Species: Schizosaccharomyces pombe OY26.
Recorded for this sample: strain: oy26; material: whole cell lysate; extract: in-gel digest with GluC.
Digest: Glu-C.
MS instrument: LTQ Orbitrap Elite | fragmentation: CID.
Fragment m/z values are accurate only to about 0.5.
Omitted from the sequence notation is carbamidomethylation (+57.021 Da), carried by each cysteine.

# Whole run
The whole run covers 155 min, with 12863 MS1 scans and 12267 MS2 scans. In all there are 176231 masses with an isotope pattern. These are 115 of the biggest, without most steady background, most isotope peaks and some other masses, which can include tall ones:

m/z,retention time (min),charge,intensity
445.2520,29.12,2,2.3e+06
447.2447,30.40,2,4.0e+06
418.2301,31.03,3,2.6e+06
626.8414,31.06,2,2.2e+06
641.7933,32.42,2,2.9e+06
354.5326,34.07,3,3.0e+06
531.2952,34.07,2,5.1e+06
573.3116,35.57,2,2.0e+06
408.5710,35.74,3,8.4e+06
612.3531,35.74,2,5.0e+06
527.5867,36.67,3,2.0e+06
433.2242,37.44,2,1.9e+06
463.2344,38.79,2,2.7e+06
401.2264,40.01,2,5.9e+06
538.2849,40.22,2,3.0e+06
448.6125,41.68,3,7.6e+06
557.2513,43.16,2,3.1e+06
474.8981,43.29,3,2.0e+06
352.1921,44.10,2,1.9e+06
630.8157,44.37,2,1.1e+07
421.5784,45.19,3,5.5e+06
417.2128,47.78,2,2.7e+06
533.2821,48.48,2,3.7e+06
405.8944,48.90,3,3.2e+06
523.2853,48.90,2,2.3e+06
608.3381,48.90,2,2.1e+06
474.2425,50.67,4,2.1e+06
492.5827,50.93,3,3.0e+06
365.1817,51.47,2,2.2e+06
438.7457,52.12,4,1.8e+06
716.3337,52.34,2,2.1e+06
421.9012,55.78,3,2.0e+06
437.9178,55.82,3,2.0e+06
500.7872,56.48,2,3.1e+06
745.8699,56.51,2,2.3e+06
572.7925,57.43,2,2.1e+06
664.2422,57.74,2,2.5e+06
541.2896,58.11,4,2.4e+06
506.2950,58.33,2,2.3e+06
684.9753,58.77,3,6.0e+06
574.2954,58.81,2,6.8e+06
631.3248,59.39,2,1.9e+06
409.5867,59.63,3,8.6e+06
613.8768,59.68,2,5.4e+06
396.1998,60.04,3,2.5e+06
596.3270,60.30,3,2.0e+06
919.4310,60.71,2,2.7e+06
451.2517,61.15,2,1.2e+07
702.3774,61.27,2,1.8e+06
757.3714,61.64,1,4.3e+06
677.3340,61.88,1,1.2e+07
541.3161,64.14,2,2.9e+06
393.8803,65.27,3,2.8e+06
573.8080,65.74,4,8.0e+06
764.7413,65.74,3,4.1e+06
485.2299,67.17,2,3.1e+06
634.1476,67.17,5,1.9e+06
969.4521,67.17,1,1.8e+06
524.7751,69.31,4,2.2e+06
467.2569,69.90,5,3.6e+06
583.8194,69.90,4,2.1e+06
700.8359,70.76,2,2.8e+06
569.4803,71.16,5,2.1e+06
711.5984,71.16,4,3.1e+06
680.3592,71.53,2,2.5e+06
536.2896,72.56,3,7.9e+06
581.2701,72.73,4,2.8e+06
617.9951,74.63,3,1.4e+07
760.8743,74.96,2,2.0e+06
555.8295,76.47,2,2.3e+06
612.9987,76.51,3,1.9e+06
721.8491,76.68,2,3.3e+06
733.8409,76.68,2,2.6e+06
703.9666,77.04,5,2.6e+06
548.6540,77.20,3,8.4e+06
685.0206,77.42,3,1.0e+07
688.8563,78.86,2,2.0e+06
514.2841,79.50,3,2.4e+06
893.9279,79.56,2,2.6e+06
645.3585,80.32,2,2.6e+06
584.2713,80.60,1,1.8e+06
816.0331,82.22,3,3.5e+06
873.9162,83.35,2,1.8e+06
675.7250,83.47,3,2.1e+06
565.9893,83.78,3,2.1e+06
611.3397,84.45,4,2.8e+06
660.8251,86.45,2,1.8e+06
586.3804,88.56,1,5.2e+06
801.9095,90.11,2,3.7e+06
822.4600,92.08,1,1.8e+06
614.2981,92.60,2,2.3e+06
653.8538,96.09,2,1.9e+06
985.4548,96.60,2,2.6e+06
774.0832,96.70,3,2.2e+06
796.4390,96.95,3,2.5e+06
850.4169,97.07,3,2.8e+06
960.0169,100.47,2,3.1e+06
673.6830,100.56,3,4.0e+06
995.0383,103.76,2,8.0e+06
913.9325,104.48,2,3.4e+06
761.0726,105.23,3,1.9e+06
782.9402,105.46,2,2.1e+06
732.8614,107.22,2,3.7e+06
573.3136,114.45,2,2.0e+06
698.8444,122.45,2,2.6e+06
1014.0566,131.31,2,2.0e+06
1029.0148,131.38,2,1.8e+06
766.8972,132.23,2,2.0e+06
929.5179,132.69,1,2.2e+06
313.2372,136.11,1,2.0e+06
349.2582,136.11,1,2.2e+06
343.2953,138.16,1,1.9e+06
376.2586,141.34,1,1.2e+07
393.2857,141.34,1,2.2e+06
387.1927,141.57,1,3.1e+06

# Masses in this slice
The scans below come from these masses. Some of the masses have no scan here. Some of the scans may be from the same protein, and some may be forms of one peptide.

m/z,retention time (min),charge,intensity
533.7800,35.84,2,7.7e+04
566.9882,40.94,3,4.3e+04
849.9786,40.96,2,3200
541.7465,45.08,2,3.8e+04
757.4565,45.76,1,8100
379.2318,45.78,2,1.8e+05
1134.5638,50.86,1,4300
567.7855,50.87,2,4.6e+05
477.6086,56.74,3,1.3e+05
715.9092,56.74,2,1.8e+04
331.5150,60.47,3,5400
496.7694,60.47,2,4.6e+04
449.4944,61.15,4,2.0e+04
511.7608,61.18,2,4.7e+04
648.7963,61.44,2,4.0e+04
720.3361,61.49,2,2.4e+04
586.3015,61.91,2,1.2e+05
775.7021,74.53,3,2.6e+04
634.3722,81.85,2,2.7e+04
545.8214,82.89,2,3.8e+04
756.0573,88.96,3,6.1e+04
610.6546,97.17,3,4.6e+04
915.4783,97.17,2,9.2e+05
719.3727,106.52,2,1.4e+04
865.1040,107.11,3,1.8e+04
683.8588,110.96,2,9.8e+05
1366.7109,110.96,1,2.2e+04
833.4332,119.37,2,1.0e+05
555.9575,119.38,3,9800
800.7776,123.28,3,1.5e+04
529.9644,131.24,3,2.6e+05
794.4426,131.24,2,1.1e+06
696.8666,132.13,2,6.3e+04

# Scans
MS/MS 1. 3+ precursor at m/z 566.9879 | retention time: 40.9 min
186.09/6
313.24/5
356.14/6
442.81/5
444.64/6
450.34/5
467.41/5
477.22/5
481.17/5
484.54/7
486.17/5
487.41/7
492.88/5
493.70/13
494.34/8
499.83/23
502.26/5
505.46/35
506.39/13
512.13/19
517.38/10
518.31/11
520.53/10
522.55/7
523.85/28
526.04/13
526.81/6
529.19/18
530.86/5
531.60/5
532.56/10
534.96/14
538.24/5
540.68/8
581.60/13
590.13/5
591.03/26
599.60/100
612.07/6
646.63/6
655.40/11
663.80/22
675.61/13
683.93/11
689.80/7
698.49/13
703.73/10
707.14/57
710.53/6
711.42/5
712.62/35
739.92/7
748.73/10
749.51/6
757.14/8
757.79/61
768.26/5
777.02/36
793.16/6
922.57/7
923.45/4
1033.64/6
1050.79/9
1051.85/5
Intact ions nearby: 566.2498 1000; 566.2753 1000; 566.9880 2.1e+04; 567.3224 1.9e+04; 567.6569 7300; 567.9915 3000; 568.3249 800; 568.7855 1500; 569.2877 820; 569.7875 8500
Candidates, best first:
#1 NATSKPILIRGASNKE (very high)
Marked peaks: 477.22 (y4), 494.34 (y9 2+), 599.60 (y11 2+), 663.80 (y12 2+), 707.14 (y13 2+), 757.79 (y14 2+), 505.46 (y14 3+), 793.16 (y15 2+), 529.19 (y15 3+), 186.09 (b2), 502.26 (b5), 612.07 (b12 2+), 655.40 (b13 2+), 712.62 (b14 2+), 518.31 (b15 3+), 356.14 (b4-H2O)

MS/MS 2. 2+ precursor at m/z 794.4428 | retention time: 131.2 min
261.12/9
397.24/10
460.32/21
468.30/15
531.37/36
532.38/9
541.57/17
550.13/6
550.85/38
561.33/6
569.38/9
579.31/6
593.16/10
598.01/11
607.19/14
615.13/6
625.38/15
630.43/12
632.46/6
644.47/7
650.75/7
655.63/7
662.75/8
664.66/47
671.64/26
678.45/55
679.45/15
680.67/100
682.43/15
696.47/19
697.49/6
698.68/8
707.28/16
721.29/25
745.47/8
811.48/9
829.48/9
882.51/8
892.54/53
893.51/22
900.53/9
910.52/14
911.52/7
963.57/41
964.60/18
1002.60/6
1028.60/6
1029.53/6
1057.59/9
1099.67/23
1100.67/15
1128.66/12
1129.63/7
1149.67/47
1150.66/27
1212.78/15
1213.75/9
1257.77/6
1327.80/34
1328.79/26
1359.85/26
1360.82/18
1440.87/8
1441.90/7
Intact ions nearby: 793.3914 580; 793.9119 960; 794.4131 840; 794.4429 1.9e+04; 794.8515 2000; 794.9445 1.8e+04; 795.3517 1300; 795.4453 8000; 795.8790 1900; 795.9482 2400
Candidates, best first:
#1 VEPIWATIFAKALE (very high)
Marked peaks: 261.12 (y2), 460.32 (y4), 531.37 (y5), 678.45 (y6), 892.54 (y8), 963.57 (y9), 1149.67 (y10), 1359.85 (y12), 680.67 (y12 2+), 625.38 (b5), 696.47 (b6), 910.52 (b8), 1057.59 (b9), 1128.66 (b10), 1327.80 (b12), 664.66 (b12 2+), 1440.87 (b13), 882.51 (a8), 1029.53 (a9), 532.38 (y5 isotope), 679.45 (y6 isotope), 697.49 (b6 isotope), 893.51 (y8 isotope), 911.52 (b8 isotope), 964.60 (y9 isotope), 1129.63 (b10 isotope), 1150.66 (y10 isotope), 1328.79 (b12 isotope), 1360.82 (y12 isotope), 1441.90 (b13 isotope)

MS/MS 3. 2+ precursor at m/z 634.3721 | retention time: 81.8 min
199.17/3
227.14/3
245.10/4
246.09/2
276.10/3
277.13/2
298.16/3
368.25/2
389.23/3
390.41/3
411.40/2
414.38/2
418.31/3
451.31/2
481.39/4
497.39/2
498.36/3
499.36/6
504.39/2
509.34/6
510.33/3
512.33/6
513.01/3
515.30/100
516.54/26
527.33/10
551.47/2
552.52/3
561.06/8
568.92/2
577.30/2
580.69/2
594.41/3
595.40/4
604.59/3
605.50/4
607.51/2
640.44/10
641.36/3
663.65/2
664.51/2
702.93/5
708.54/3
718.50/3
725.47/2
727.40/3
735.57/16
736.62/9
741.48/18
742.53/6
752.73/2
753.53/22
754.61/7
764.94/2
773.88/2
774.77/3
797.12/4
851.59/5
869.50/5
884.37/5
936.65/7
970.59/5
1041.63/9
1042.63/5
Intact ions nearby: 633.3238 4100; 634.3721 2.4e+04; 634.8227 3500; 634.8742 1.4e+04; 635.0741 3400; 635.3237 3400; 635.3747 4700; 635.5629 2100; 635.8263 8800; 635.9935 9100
Candidates, best first:
#1 LIATQLLPNRE (very high)
Marked peaks: 418.31 (y3), 515.30 (y4), 741.48 (y6), 869.50 (y7), 970.59 (y8), 1041.63 (y9), 227.14 (b2), 298.16 (b3), 527.33 (b5), 640.44 (b6), 753.53 (b7), 561.06 (b10 2+), 498.36 (y4-NH3), 851.59 (y7-H2O), 509.34 (b5-H2O), 735.57 (b7-H2O), 199.17 (a2), 499.36 (a5), 936.65 (a9), 641.36 (b6 isotope), 736.62 (b7-H2O isotope), 742.53 (y6 isotope), 754.61 (b7 isotope), 1042.63 (y9 isotope)

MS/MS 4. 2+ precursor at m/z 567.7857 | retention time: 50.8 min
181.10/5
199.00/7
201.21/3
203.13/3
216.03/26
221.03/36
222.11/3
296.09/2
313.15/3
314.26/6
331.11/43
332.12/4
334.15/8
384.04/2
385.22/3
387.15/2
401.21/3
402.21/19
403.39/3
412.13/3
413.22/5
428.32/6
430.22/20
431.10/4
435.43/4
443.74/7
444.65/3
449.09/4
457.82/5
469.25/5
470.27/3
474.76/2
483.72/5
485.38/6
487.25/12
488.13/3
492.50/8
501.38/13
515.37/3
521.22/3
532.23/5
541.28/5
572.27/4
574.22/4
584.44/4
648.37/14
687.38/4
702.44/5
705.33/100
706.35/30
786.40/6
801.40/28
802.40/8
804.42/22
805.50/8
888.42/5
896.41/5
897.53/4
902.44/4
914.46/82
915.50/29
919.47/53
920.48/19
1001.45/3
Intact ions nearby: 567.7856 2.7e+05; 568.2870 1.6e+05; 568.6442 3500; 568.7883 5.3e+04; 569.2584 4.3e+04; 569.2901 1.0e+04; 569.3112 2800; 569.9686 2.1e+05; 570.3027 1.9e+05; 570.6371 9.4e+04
Candidates, best first:
#1 SQDVGSKVISD (very high)
Marked peaks: 221.03 (y2), 334.15 (y3), 648.37 (y6), 705.33 (y7), 804.42 (y8), 919.47 (y9), 216.03 (b2), 331.11 (b3), 430.22 (b4), 487.25 (b5), 574.22 (b6), 702.44 (b7), 801.40 (b8), 914.46 (b9), 1001.45 (b10), 501.38 (b10 2+), 203.13 (y2-H2O), 687.38 (y7-H2O), 786.40 (y8-H2O), 902.44 (y9-NH3), 199.00 (b2-NH3), 313.15 (b3-H2O), 412.13 (b4-H2O), 413.22 (b4-NH3), 469.25 (b5-H2O), 896.41 (b9-H2O), 402.21 (a4), 431.10 (b4 isotope), 488.13 (b5 isotope), 706.35 (y7 isotope), 802.40 (b8 isotope), 805.50 (y8 isotope), 915.50 (b9 isotope), 920.48 (y9 isotope)

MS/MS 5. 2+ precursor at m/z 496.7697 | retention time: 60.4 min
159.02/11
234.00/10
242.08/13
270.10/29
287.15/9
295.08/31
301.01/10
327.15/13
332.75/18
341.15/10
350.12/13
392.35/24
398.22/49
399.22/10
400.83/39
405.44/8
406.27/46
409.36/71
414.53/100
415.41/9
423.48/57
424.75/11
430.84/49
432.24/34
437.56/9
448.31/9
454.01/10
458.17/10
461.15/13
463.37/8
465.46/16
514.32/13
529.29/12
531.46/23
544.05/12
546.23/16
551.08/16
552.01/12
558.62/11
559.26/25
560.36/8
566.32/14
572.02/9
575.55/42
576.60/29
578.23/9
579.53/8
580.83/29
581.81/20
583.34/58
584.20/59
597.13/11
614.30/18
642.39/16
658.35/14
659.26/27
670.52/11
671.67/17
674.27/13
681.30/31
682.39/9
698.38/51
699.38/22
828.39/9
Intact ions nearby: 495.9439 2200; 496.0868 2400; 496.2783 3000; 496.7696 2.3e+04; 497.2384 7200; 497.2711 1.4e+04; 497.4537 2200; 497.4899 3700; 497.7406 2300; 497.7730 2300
Candidates, best first:
#1 RIKWNFE (very high)
Marked peaks: 295.08 (y2), 270.10 (b2), 398.22 (b3), 584.20 (b4), 698.38 (b5), 566.32 (b4-H2O), 681.30 (b5-NH3), 828.39 (b6-NH3), 242.08 (a2), 159.02 (imm(W)), 399.22 (b3 isotope), 682.39 (b5-NH3 isotope), 699.38 (b5 isotope)

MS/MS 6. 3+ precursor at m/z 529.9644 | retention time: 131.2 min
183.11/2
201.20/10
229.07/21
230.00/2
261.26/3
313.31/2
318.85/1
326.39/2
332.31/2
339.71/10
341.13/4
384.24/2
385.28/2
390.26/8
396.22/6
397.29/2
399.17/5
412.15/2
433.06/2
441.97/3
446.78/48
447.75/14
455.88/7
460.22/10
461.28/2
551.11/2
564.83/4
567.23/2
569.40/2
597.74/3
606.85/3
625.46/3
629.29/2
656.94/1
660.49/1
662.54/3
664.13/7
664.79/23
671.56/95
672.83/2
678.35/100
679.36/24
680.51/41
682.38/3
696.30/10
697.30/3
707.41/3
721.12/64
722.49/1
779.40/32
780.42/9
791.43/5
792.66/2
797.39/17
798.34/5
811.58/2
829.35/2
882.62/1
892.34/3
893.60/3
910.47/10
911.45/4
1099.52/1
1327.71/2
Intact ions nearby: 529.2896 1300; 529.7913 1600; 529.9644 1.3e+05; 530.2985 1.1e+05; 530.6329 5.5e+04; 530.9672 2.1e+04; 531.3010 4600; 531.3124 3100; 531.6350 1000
Same neutral mass as scan 2, in a different charge state and at about the same time. The peaks in common include that scan's b6, b8, b12, b12 2+, y2, y4, y6 and y12 2+.
Candidates, best first:
#1 VEPIWATIFAKALE (very high)
Marked peaks: 261.26 (y2), 460.22 (y4), 678.35 (y6), 339.71 (y6 2+), 791.43 (y7), 396.22 (y7 2+), 446.78 (y8 2+), 680.51 (y12 2+), 229.07 (b2), 696.30 (b6), 797.39 (b7), 399.17 (b7 2+), 910.47 (b8), 455.88 (b8 2+), 564.83 (b10 2+), 1327.71 (b12), 664.79 (b12 2+), 721.12 (b13 2+), 671.56 (y12-H2O 2+), 779.40 (b7-H2O), 390.26 (b7-H2O 2+), 201.20 (a2), 461.28 (y4 isotope), 679.36 (y6 isotope), 697.30 (b6 isotope), 780.42 (b7-H2O isotope), 798.34 (b7 isotope), 911.45 (b8 isotope)

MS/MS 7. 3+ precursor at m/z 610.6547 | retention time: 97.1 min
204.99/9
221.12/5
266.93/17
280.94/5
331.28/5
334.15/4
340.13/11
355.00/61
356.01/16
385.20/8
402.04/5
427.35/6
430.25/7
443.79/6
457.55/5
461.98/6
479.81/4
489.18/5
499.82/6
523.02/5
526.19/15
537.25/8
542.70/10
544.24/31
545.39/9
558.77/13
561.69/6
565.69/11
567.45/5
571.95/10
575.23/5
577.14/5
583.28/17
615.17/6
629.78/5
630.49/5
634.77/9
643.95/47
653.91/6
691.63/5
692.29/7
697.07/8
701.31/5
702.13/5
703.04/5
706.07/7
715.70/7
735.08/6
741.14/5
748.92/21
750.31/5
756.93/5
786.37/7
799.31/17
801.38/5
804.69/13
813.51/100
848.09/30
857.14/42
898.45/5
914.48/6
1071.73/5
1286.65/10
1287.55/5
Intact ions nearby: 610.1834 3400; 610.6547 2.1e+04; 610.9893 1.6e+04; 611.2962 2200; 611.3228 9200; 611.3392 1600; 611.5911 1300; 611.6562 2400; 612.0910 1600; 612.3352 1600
Relative to scan 4, the neutral mass is about 695.39 Da heavier. Recurring here: scan 4's b3, b4, b7, b8 and b9.
Candidates, best first:
#1 SQDVGSKVISDVAPLESV (very high)
Marked peaks: 204.99 (y2), 334.15 (y3), 544.24 (y5), 615.17 (y6), 750.31 (y15 2+), 331.28 (b3), 430.25 (b4), 702.13 (b7), 801.38 (b8), 914.48 (b9), 558.77 (b11 2+), 1286.65 (b13), 643.95 (b13 2+), 748.92 (b15 2+), 813.51 (b16 2+), 857.14 (b17 2+), 526.19 (y5-H2O), 898.45 (y9-H2O), 634.77 (b13-H2O 2+), 848.09 (b17-H2O 2+), 799.31 (y16-H2O 2+ or y16-NH3 2+), 545.39 (y5 isotope), 1287.55 (b13 isotope)

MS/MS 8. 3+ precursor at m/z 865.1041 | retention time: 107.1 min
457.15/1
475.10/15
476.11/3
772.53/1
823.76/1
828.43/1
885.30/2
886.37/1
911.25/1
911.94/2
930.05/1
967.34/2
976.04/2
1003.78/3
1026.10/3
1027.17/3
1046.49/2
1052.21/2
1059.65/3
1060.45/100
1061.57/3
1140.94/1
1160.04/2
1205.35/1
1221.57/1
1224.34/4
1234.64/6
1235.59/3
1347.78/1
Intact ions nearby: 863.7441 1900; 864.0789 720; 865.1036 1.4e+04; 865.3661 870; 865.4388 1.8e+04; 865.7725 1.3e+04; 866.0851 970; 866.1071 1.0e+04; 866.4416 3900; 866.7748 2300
Candidates, best first:
#1 ANEDITQIPKVYGLCRFIPTEE (high)
Marked peaks: 475.10 (y4), 1026.10 (y17 2+), 885.30 (b8), 1003.78 (b17 2+), 1060.45 (b18 2+), 476.11 (y4 isotope), 886.37 (b8 isotope)

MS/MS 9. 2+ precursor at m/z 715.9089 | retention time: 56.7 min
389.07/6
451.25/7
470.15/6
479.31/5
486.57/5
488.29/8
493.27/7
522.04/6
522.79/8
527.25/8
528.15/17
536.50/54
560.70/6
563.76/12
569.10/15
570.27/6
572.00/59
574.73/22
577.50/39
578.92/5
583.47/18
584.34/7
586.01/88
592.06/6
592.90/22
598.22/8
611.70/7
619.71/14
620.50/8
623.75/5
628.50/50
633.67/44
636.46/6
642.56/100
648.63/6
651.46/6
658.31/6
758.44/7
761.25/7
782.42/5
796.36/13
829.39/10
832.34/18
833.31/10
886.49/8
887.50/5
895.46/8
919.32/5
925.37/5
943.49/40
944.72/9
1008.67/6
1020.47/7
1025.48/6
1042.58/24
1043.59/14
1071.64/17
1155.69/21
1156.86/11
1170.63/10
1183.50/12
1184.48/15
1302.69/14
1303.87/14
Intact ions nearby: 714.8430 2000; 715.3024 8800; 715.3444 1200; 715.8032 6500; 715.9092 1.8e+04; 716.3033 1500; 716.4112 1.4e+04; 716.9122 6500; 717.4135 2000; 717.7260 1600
Candidates, best first:
#1 KFLVNRQGQVIE (very high)
Marked peaks: 829.39 (y7), 943.49 (y8), 1042.58 (y9), 522.04 (y9 2+), 1155.69 (y10), 1302.69 (y11), 758.44 (b6), 886.49 (b7), 1071.64 (b9), 536.50 (b9 2+), 1170.63 (b10), 586.01 (b10 2+), 642.56 (b11 2+), 527.25 (y5-H2O), 1025.48 (y9-NH3), 488.29 (y4 or b4), 887.50 (b7 isotope), 1043.59 (y9 isotope), 1156.86 (y10 isotope), 1303.87 (y11 isotope)

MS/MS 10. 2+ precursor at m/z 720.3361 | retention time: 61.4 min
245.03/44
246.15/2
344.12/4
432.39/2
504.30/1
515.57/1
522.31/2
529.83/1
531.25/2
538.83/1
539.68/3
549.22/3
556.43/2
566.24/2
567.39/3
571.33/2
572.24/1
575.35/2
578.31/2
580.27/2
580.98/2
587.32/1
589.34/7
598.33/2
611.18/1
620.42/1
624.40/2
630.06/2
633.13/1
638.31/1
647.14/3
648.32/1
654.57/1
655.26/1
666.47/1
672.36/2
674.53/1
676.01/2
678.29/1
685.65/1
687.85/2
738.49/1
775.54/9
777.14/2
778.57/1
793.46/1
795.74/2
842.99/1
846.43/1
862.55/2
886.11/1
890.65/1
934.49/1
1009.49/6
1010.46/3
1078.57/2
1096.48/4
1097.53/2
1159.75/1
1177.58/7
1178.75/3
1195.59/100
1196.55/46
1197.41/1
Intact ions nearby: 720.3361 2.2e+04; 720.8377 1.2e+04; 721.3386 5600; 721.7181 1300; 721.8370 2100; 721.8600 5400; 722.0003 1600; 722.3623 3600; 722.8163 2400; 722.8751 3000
Candidates, best first:
#1 STDKSQQSFSVPE (very high)
Marked peaks: 245.03 (y2), 344.12 (y3), 775.54 (b7), 1009.49 (b9), 1096.48 (b10), 1195.59 (b11), 598.33 (b11 2+), 1177.58 (b11-H2O), 1010.46 (b9 isotope), 1097.53 (b10 isotope), 1178.75 (b11-H2O isotope), 1196.55 (b11 isotope)

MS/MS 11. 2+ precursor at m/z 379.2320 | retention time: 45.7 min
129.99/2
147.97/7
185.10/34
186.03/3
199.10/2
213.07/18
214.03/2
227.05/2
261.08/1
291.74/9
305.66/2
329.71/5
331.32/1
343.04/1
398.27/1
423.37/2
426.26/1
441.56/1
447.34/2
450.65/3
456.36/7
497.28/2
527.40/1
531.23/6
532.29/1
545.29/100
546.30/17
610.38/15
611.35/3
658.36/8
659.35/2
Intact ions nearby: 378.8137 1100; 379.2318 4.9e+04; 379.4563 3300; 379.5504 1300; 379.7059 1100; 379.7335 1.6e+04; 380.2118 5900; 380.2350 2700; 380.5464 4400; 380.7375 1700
Candidates, best first:
#1 VIGRAIE (very high)
Marked peaks: 147.97 (y1), 261.08 (y2), 545.29 (y5), 658.36 (y6), 329.71 (y6 2+), 213.07 (b2), 426.26 (b4), 497.28 (b5), 610.38 (b6), 305.66 (b6 2+), 185.10 (a2), 546.30 (y5 isotope), 611.35 (b6 isotope), 659.35 (y6 isotope)

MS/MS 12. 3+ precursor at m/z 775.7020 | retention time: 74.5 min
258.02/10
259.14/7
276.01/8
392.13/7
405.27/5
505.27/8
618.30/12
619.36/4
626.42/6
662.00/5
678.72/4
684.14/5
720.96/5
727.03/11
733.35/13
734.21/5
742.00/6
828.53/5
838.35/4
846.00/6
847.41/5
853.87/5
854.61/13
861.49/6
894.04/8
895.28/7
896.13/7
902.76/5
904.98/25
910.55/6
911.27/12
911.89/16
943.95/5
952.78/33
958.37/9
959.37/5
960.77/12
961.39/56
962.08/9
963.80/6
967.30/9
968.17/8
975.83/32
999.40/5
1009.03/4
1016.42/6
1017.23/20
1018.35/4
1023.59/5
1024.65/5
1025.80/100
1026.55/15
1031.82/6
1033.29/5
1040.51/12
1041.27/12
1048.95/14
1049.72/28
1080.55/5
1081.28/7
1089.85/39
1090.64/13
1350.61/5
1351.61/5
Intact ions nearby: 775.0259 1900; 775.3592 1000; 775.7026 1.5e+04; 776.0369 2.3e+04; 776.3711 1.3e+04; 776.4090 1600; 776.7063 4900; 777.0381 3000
Candidates, best first:
#1 VEYLIKDCDDVNKNTLEQE (very high)
Marked peaks: 276.01 (y2), 405.27 (y3), 733.35 (y6), 975.83 (y8), 854.61 (y14 2+), 911.27 (y15 2+), 967.30 (y16 2+), 1048.95 (y17 2+), 392.13 (b3), 505.27 (b4), 618.30 (b5), 626.42 (b10 2+), 1350.61 (b11), 853.87 (b14 2+), 961.39 (b16 2+), 1025.80 (b17 2+), 1089.85 (b18 2+), 727.03 (b18 3+), 258.02 (y2-H2O), 1080.55 (b18-H2O 2+), 958.37 (y8-NH3 or y16-H2O 2+), 734.21 (y6 isotope), 1351.61 (b11 isotope)

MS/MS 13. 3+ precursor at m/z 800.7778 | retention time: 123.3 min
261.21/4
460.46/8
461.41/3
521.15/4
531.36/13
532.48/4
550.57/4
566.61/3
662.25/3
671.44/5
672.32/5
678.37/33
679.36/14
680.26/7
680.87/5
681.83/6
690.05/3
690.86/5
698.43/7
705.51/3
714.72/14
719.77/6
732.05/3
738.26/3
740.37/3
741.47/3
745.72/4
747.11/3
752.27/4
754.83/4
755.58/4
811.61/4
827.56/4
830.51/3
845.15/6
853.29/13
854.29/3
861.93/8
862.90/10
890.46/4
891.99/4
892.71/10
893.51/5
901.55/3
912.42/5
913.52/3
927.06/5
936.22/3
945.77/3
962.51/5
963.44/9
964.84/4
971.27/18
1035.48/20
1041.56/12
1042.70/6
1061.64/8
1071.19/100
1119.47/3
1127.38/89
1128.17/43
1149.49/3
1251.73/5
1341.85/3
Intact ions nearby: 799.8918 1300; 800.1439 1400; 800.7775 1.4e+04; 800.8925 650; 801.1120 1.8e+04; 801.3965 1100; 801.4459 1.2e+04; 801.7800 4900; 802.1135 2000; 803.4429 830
Against scan 6, the neutral mass is about 812.44 Da heavier. Recurring here: that scan's y2 and y6. Shifted by that mass, divided by the ion's charge: that scan's b2 to 1041.56 (b10 here), b8 2+ to 861.93 (b16 2+ here), b10 2+ to 971.27 (b18 2+ here), b13 2+ to 1127.38 (b21 2+ here).
Candidates, best first:
#1 LTKAANVDVEPIWATIFAKALE (low)
#2 LTKAGNVEVEPIWATIFAKALE (very low)
Marked peaks (first sequence): 261.21 (y2), 531.36 (y5), 678.37 (y6), 963.44 (y9), 901.55 (y16 2+), 698.43 (b7), 1041.56 (b10), 1251.73 (b12), 861.93 (b16 2+), 971.27 (b18 2+), 1035.48 (b19 2+), 1127.38 (b21 2+), 853.29 (b16-H2O 2+), 892.71 (y16-H2O 2+ or y8), 532.48 (y5 isotope), 679.36 (y6 isotope), 1042.70 (b10 isotope)

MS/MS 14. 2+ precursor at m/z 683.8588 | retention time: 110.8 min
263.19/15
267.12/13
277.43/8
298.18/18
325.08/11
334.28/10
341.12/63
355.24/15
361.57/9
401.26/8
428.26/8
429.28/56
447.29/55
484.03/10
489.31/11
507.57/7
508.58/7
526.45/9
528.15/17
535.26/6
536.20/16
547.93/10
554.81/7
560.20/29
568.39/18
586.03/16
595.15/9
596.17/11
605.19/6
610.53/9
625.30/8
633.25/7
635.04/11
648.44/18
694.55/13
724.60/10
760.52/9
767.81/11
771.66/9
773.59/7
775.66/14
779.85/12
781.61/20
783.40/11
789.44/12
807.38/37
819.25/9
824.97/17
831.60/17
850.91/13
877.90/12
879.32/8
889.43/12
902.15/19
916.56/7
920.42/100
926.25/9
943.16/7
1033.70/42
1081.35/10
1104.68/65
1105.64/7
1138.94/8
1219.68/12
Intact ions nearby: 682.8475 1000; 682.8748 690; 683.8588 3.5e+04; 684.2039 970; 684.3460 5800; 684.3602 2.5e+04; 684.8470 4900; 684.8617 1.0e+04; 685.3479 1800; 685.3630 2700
Candidates, best first:
#1 LATSYSALILADE (very high)
Marked peaks: 263.19 (y2), 334.28 (y3), 447.29 (y4), 560.20 (y5), 831.60 (y8), 536.20 (b5), 694.55 (b7), 807.38 (b8), 920.42 (b9), 1033.70 (b10), 1104.68 (b11), 1219.68 (b12), 429.28 (y4-H2O), 355.24 (b4-H2O), 605.19 (b6-H2O), 789.44 (b8-H2O), 1105.64 (b11 isotope)

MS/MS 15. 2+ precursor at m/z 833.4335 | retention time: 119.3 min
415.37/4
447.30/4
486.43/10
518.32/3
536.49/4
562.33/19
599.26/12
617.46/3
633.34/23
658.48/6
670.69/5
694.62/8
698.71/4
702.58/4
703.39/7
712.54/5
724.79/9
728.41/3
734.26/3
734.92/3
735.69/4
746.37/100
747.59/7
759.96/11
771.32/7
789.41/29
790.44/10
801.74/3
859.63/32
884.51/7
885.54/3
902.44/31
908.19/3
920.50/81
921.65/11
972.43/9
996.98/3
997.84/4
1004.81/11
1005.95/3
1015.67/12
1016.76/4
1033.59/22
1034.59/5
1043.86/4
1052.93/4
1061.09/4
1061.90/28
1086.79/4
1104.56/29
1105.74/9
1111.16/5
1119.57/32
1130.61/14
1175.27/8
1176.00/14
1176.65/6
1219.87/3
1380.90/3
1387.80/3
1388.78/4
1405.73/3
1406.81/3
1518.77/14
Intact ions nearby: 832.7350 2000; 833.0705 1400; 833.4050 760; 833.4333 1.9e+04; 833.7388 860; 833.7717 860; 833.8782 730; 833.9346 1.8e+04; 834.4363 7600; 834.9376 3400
Against scan 14, this peptide measures about 299.15 Da heavier. Shared peaks include that scan's b9, b10 and b11. Shifted by that mass: scan 14's b12 to 1518.77 (b15 here), y2 to 562.33 (y5 here), y3 to 633.34 (y6 here), y4 to 746.37 (y7 here), y5 to 859.63 (y8 here).
Candidates, best first:
#1 LATSYSALILADEGIE (very high)
Marked peaks: 447.30 (y4), 562.33 (y5), 633.34 (y6), 746.37 (y7), 859.63 (y8), 972.43 (y9), 1130.61 (y11), 920.50 (b9), 1033.59 (b10), 1104.56 (b11), 1405.73 (b14), 1518.77 (b15), 728.41 (y7-H2O), 518.32 (b5-H2O), 789.41 (b8-H2O), 902.44 (b9-H2O), 1015.67 (b10-H2O), 1086.79 (b11-H2O), 1387.80 (b14-H2O), 790.44 (b8-H2O isotope), 921.65 (b9 isotope), 1016.76 (b10-H2O isotope), 1034.59 (b10 isotope), 1105.74 (b11 isotope), 1406.81 (b14 isotope)

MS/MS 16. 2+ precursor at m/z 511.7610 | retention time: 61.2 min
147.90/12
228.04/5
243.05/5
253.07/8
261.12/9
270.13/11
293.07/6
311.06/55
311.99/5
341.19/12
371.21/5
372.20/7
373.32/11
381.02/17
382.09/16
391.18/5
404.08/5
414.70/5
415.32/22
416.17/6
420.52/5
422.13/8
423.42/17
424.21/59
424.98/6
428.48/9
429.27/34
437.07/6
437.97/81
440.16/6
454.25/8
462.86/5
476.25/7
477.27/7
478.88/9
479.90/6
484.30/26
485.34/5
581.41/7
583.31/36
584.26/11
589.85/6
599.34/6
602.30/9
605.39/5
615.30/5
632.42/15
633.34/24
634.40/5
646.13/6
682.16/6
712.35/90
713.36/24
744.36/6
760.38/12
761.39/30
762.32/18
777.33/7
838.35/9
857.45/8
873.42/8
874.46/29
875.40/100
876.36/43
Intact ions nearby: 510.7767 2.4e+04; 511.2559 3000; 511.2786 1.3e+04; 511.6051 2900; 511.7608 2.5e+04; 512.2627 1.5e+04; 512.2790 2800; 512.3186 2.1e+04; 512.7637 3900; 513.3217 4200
Candidates, best first:
#1 LARLEEYE (high)
Marked peaks: 147.90 (y1), 311.06 (y2), 440.16 (y3), 682.16 (y5), 838.35 (y6), 341.19 (b3), 454.25 (b4), 583.31 (b5), 712.35 (b6), 875.40 (b7), 293.07 (y2-H2O), 422.13 (y3-H2O), 857.45 (b7-H2O), 584.26 (b5 isotope), 713.36 (b6 isotope), 876.36 (b7 isotope)

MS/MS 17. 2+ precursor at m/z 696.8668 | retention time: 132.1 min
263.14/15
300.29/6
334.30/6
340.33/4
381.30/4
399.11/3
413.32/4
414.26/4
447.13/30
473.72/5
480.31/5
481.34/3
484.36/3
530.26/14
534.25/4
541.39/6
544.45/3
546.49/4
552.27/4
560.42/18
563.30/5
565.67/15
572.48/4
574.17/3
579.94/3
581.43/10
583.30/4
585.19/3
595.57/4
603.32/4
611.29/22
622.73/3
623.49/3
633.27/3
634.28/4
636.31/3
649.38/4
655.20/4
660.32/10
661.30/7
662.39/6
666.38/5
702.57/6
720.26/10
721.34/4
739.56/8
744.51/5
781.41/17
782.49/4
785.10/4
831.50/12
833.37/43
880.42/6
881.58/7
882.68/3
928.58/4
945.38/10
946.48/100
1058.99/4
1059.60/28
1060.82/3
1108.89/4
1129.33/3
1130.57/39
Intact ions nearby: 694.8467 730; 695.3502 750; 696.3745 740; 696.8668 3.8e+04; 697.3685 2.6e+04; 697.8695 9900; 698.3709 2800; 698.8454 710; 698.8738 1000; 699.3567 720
Compared with scan 14, the neutral mass is about 26.02 Da heavier. The peaks in common include that scan's y2, y3, y4, y5 and y8. Moved by the same mass: scan 14's b7 to 720.26, b8 to 833.37, b9 to 946.48, b10 to 1059.60, b11 to 1130.57.
Candidates, best first:
#1 (+26)-LATSYSALILADE (high)
Marked peaks: 263.14 (y2), 334.30 (y3), 447.13 (y4), 560.42 (y5), 744.51 (y7), 831.50 (y8), 399.11 (b4), 649.38 (b6), 720.26 (b7), 833.37 (b8), 946.48 (b9), 1059.60 (b10), 1130.57 (b11), 381.30 (b4-H2O), 928.58 (b9-H2O), 534.25 (a5), 721.34 (b7 isotope)

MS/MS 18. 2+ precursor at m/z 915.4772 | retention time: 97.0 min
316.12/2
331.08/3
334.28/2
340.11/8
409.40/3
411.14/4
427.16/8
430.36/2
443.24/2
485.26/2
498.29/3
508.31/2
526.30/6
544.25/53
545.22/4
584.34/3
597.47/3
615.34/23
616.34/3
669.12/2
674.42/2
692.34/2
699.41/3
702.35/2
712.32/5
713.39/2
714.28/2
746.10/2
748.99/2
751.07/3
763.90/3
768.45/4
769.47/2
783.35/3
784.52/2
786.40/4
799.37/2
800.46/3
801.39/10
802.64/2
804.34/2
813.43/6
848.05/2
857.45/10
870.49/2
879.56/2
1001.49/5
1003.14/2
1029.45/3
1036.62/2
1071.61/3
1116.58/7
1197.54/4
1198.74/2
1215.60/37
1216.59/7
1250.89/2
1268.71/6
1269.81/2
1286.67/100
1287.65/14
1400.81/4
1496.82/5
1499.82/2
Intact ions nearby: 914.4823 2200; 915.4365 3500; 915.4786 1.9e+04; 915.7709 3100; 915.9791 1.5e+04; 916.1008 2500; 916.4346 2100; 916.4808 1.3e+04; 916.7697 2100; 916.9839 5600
Same neutral mass as scan 7, in a different charge state and at about the same time. Shared peaks include that scan's b3, b7, b8, b13, b16 2+, y5 and y6.
Candidates, best first:
#1 SQDVGSKVISDVAPLESV (very high)
Marked peaks: 544.25 (y5), 615.34 (y6), 1029.45 (y10), 1400.81 (y14), 331.08 (b3), 702.35 (b7), 801.39 (b8), 1001.49 (b10), 1116.58 (b11), 1215.60 (b12), 1286.67 (b13), 1496.82 (b15), 813.43 (b16 2+), 316.12 (y3-H2O), 526.30 (y5-H2O), 783.35 (b8-H2O), 1197.54 (b12-H2O), 1268.71 (b13-H2O), 545.22 (y5 isotope), 616.34 (y6 isotope), 1216.59 (b12 isotope), 1269.81 (b13-H2O isotope), 1287.65 (b13 isotope)

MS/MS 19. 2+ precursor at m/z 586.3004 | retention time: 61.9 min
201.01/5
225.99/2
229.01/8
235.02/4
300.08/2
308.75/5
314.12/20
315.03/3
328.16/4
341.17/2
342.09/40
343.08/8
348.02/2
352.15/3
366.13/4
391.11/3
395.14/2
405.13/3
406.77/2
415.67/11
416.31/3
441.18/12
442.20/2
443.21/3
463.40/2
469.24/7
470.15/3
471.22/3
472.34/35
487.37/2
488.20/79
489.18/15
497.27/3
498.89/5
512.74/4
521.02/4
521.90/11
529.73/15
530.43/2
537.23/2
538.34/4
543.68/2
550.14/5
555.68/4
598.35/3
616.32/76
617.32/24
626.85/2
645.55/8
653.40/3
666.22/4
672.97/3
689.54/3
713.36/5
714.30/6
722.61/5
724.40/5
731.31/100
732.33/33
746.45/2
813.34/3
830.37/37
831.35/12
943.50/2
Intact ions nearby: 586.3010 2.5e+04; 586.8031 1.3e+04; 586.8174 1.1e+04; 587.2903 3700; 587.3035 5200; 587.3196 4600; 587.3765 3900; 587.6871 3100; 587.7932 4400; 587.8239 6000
Candidates, best first:
#1 (ac)-ADLVDKPRSE (very high)
Marked peaks: 235.02 (y2), 391.11 (y3), 488.20 (y4), 616.32 (y5), 731.31 (y6), 366.13 (y6 2+), 830.37 (y7), 415.67 (y7 2+), 943.50 (y8), 472.34 (y8 2+), 529.73 (y9 2+), 229.01 (b2), 342.09 (b3), 441.18 (b4), 471.22 (y4-NH3), 598.35 (y5-H2O), 713.36 (y6-H2O), 714.30 (y6-NH3), 813.34 (y7-NH3), 666.22 (b6-H2O), 201.01 (a2), 314.12 (a3), 442.20 (b4 isotope), 489.18 (y4 isotope), 617.32 (y5 isotope), 732.33 (y6 isotope), 831.35 (y7 isotope)

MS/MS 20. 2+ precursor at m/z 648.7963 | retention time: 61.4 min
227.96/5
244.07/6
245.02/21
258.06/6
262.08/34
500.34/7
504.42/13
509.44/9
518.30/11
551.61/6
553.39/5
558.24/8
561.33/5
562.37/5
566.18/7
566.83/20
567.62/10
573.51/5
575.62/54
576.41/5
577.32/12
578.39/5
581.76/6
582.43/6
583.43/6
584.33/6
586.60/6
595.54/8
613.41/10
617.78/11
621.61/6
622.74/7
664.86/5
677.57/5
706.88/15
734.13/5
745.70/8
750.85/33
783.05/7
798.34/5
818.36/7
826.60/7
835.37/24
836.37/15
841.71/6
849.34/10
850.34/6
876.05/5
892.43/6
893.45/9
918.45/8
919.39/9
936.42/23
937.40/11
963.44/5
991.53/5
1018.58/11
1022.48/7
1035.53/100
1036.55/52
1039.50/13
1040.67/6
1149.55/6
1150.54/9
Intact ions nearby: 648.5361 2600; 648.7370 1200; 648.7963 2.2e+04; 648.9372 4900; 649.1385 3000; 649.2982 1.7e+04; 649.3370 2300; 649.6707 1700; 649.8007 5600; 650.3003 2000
Candidates, best first:
#1 WAYREETVNE (very high)
Marked peaks: 262.08 (y2), 1039.50 (y8), 258.06 (b2), 577.32 (b4), 835.37 (b6), 936.42 (b7), 1035.53 (b8), 518.30 (b8 2+), 1149.55 (b9), 575.62 (b9 2+), 244.07 (y2-H2O), 245.02 (y2-NH3), 1022.48 (y8-NH3), 818.36 (b6-NH3), 918.45 (b7-H2O), 919.39 (b7-NH3), 578.39 (b4 isotope), 836.37 (b6 isotope), 937.40 (b7 isotope), 1036.55 (b8 isotope), 1040.67 (y8 isotope)

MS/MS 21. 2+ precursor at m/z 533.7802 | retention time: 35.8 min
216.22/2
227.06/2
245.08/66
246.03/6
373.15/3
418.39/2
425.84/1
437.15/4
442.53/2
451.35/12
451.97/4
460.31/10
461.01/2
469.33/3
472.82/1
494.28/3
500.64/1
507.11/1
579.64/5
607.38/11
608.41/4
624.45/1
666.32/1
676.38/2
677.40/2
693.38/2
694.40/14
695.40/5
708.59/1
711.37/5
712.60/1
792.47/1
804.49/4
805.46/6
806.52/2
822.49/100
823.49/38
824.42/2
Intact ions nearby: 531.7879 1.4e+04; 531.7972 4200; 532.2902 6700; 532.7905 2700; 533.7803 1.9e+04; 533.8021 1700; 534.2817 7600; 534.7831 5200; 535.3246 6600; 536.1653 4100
Candidates, best first:
#1 RYSSISKPE (very high)
Marked peaks: 245.08 (y2), 373.15 (y3), 460.31 (y4), 494.28 (b4), 607.38 (b5), 694.40 (b6), 822.49 (b7), 676.38 (b6-H2O), 804.49 (b7-H2O), 805.46 (b7-NH3), 451.35 (b8-H2O 2+), 608.41 (b5 isotope), 695.40 (b6 isotope), 806.52 (b7-NH3 isotope), 823.49 (b7 isotope)

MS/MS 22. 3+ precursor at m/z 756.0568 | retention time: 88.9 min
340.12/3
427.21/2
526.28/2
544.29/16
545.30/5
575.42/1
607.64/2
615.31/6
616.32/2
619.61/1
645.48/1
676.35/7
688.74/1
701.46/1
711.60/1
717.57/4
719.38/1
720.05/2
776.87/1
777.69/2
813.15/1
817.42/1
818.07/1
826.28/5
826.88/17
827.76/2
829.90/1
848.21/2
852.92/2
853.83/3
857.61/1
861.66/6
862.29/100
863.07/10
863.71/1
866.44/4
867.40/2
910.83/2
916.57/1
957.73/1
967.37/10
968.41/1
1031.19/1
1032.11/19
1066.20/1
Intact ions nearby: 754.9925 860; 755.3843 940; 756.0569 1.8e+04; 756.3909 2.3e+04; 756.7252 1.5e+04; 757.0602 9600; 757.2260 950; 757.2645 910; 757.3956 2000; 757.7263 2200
Against scan 7, this peptide measures about 436.21 Da heavier. Recurring here: that scan's y5 and y6. Shifted by that mass, divided by the ion's charge: scan 7's b4 to 866.44 (b8 here), b13 2+ to 862.29 (b17 2+ here), b15 2+ to 967.37 (b19 2+ here).
Candidates, best first:
#1 LHGESQDVGSKVISDVAPLESV (high)
Marked peaks: 544.29 (y5), 615.31 (y6), 866.44 (b8), 676.35 (b13 2+), 826.88 (b16 2+), 862.29 (b17 2+), 967.37 (b19 2+), 852.92 (b17-H2O 2+), 545.30 (y5 isotope), 616.32 (y6 isotope), 867.40 (b8 isotope)

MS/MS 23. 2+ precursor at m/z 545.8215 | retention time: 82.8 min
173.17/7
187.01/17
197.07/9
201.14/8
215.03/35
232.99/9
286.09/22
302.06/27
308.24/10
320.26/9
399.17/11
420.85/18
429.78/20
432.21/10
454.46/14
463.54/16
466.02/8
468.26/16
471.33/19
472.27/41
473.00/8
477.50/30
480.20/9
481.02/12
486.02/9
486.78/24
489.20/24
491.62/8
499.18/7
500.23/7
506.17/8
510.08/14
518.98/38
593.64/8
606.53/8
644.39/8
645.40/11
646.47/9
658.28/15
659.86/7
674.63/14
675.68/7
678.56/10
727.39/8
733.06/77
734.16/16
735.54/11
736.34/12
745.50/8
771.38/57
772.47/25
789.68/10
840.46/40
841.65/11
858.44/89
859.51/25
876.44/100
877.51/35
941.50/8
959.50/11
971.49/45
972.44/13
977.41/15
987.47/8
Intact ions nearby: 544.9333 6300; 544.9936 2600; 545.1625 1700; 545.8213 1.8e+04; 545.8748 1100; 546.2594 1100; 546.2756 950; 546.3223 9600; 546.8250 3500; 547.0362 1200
Candidates, best first:
#1 ITSDKLLSLT (very high)
Marked peaks: 232.99 (y2), 876.44 (y8), 977.41 (y9), 489.20 (y9 2+), 215.03 (b2), 302.06 (b3), 658.28 (b6), 771.38 (b7), 858.44 (b8), 971.49 (b9), 959.50 (y9-H2O), 197.07 (b2-H2O), 399.17 (b4-H2O), 840.46 (b8-H2O), 187.01 (a2), 429.78 (b8 2+ or y8-H2O 2+), 772.47 (b7 isotope), 841.65 (b8-H2O isotope), 859.51 (b8 isotope), 877.51 (y8 isotope), 972.44 (b9 isotope)

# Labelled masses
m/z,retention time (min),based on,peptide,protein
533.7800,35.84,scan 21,RYSSISKPE,gpx1
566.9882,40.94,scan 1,NATSKPILIRGASNKE,ccs1
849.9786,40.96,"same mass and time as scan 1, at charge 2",NATSKPILIRGASNKE,ccs1
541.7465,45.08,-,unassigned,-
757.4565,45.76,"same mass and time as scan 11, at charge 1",VIGRAIE,rps101
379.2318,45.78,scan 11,VIGRAIE,rps101
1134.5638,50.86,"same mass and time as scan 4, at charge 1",SQDVGSKVISD,rps101
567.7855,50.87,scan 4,SQDVGSKVISD,rps101
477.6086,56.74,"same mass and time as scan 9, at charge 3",KFLVNRQGQVIE,gpx1
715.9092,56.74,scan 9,KFLVNRQGQVIE,gpx1
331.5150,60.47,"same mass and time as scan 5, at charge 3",RIKWNFE,gpx1
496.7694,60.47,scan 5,RIKWNFE,gpx1
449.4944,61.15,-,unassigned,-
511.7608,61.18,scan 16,LARLEEYE,smd2
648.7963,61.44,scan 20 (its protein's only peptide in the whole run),WAYREETVNE,SPCC1840.07c (rests on one peptide)
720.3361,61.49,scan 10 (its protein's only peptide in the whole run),STDKSQQSFSVPE,nab2 (rests on one peptide)
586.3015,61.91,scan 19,(ac)-ADLVDKPRSE,smd2
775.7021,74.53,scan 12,VEYLIKDCDDVNKNTLEQE,ccs1
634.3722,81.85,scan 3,LIATQLLPNRE,ccs1
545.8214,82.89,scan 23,ITSDKLLSLT,rpp102 (or a close relative)
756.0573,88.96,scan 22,LHGESQDVGSKVISDVAPLESV,rps101
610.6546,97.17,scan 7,SQDVGSKVISDVAPLESV,rps101
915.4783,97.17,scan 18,SQDVGSKVISDVAPLESV,rps101
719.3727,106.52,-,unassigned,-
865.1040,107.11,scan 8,ANEDITQIPKVYGLCRFIPTEE,ccs1
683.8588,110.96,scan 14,LATSYSALILADE,rpp102 (or a close relative)
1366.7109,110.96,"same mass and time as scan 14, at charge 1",LATSYSALILADE,rpp102 (or a close relative)
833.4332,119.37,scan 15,LATSYSALILADEGIE,rpp102 (or a close relative)
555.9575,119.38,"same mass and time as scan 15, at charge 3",LATSYSALILADEGIE,rpp102 (or a close relative)
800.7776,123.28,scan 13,LTKAANVDVEPIWATIFAKALE (uncertain),"rpp102 (or a close relative), if the peptide is right"
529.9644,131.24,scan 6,VEPIWATIFAKALE,rpp102 (or a close relative)
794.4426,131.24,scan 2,VEPIWATIFAKALE,rpp102 (or a close relative)
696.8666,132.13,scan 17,(+26)-LATSYSALILADE,rpp102 (or a close relative)

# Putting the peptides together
- Scans 1, 3, 8 and 12: 4 peptides of Superoxide dismutase 1 copper chaperone (ccs1, Q10357). These scans cover residues 4-22, 57-72, 81-102 and 108-118 of its 297 residues.
- Scans 2, 6, 14, 15, 17 and 23: 4 peptides of Large ribosomal subunit protein P1B (rpp102, P17477). These scans cover residues 6-31 and 38-51 of its 110 residues. Each could also come from a close relative. Scan 13 may belong here too.
- Scans 4, 7, 11, 18 and 22: 4 peptides of Small ribosomal subunit protein eS1A (rps101, Q09781). These scans cover residues 192-198 and 231-252 of its 252 residues.
- Scans 5, 9 and 21: 3 peptides of Glutathione peroxidase-like peroxiredoxin gpx1 (gpx1, O59858). These scans cover residues 121-148 of its 158 residues.
- Scans 16 and 19: 2 peptides of Small nuclear ribonucleoprotein Sm D2 (smd2, O14036). These scans cover residues 2-11 and 17-24 of its 115 residues.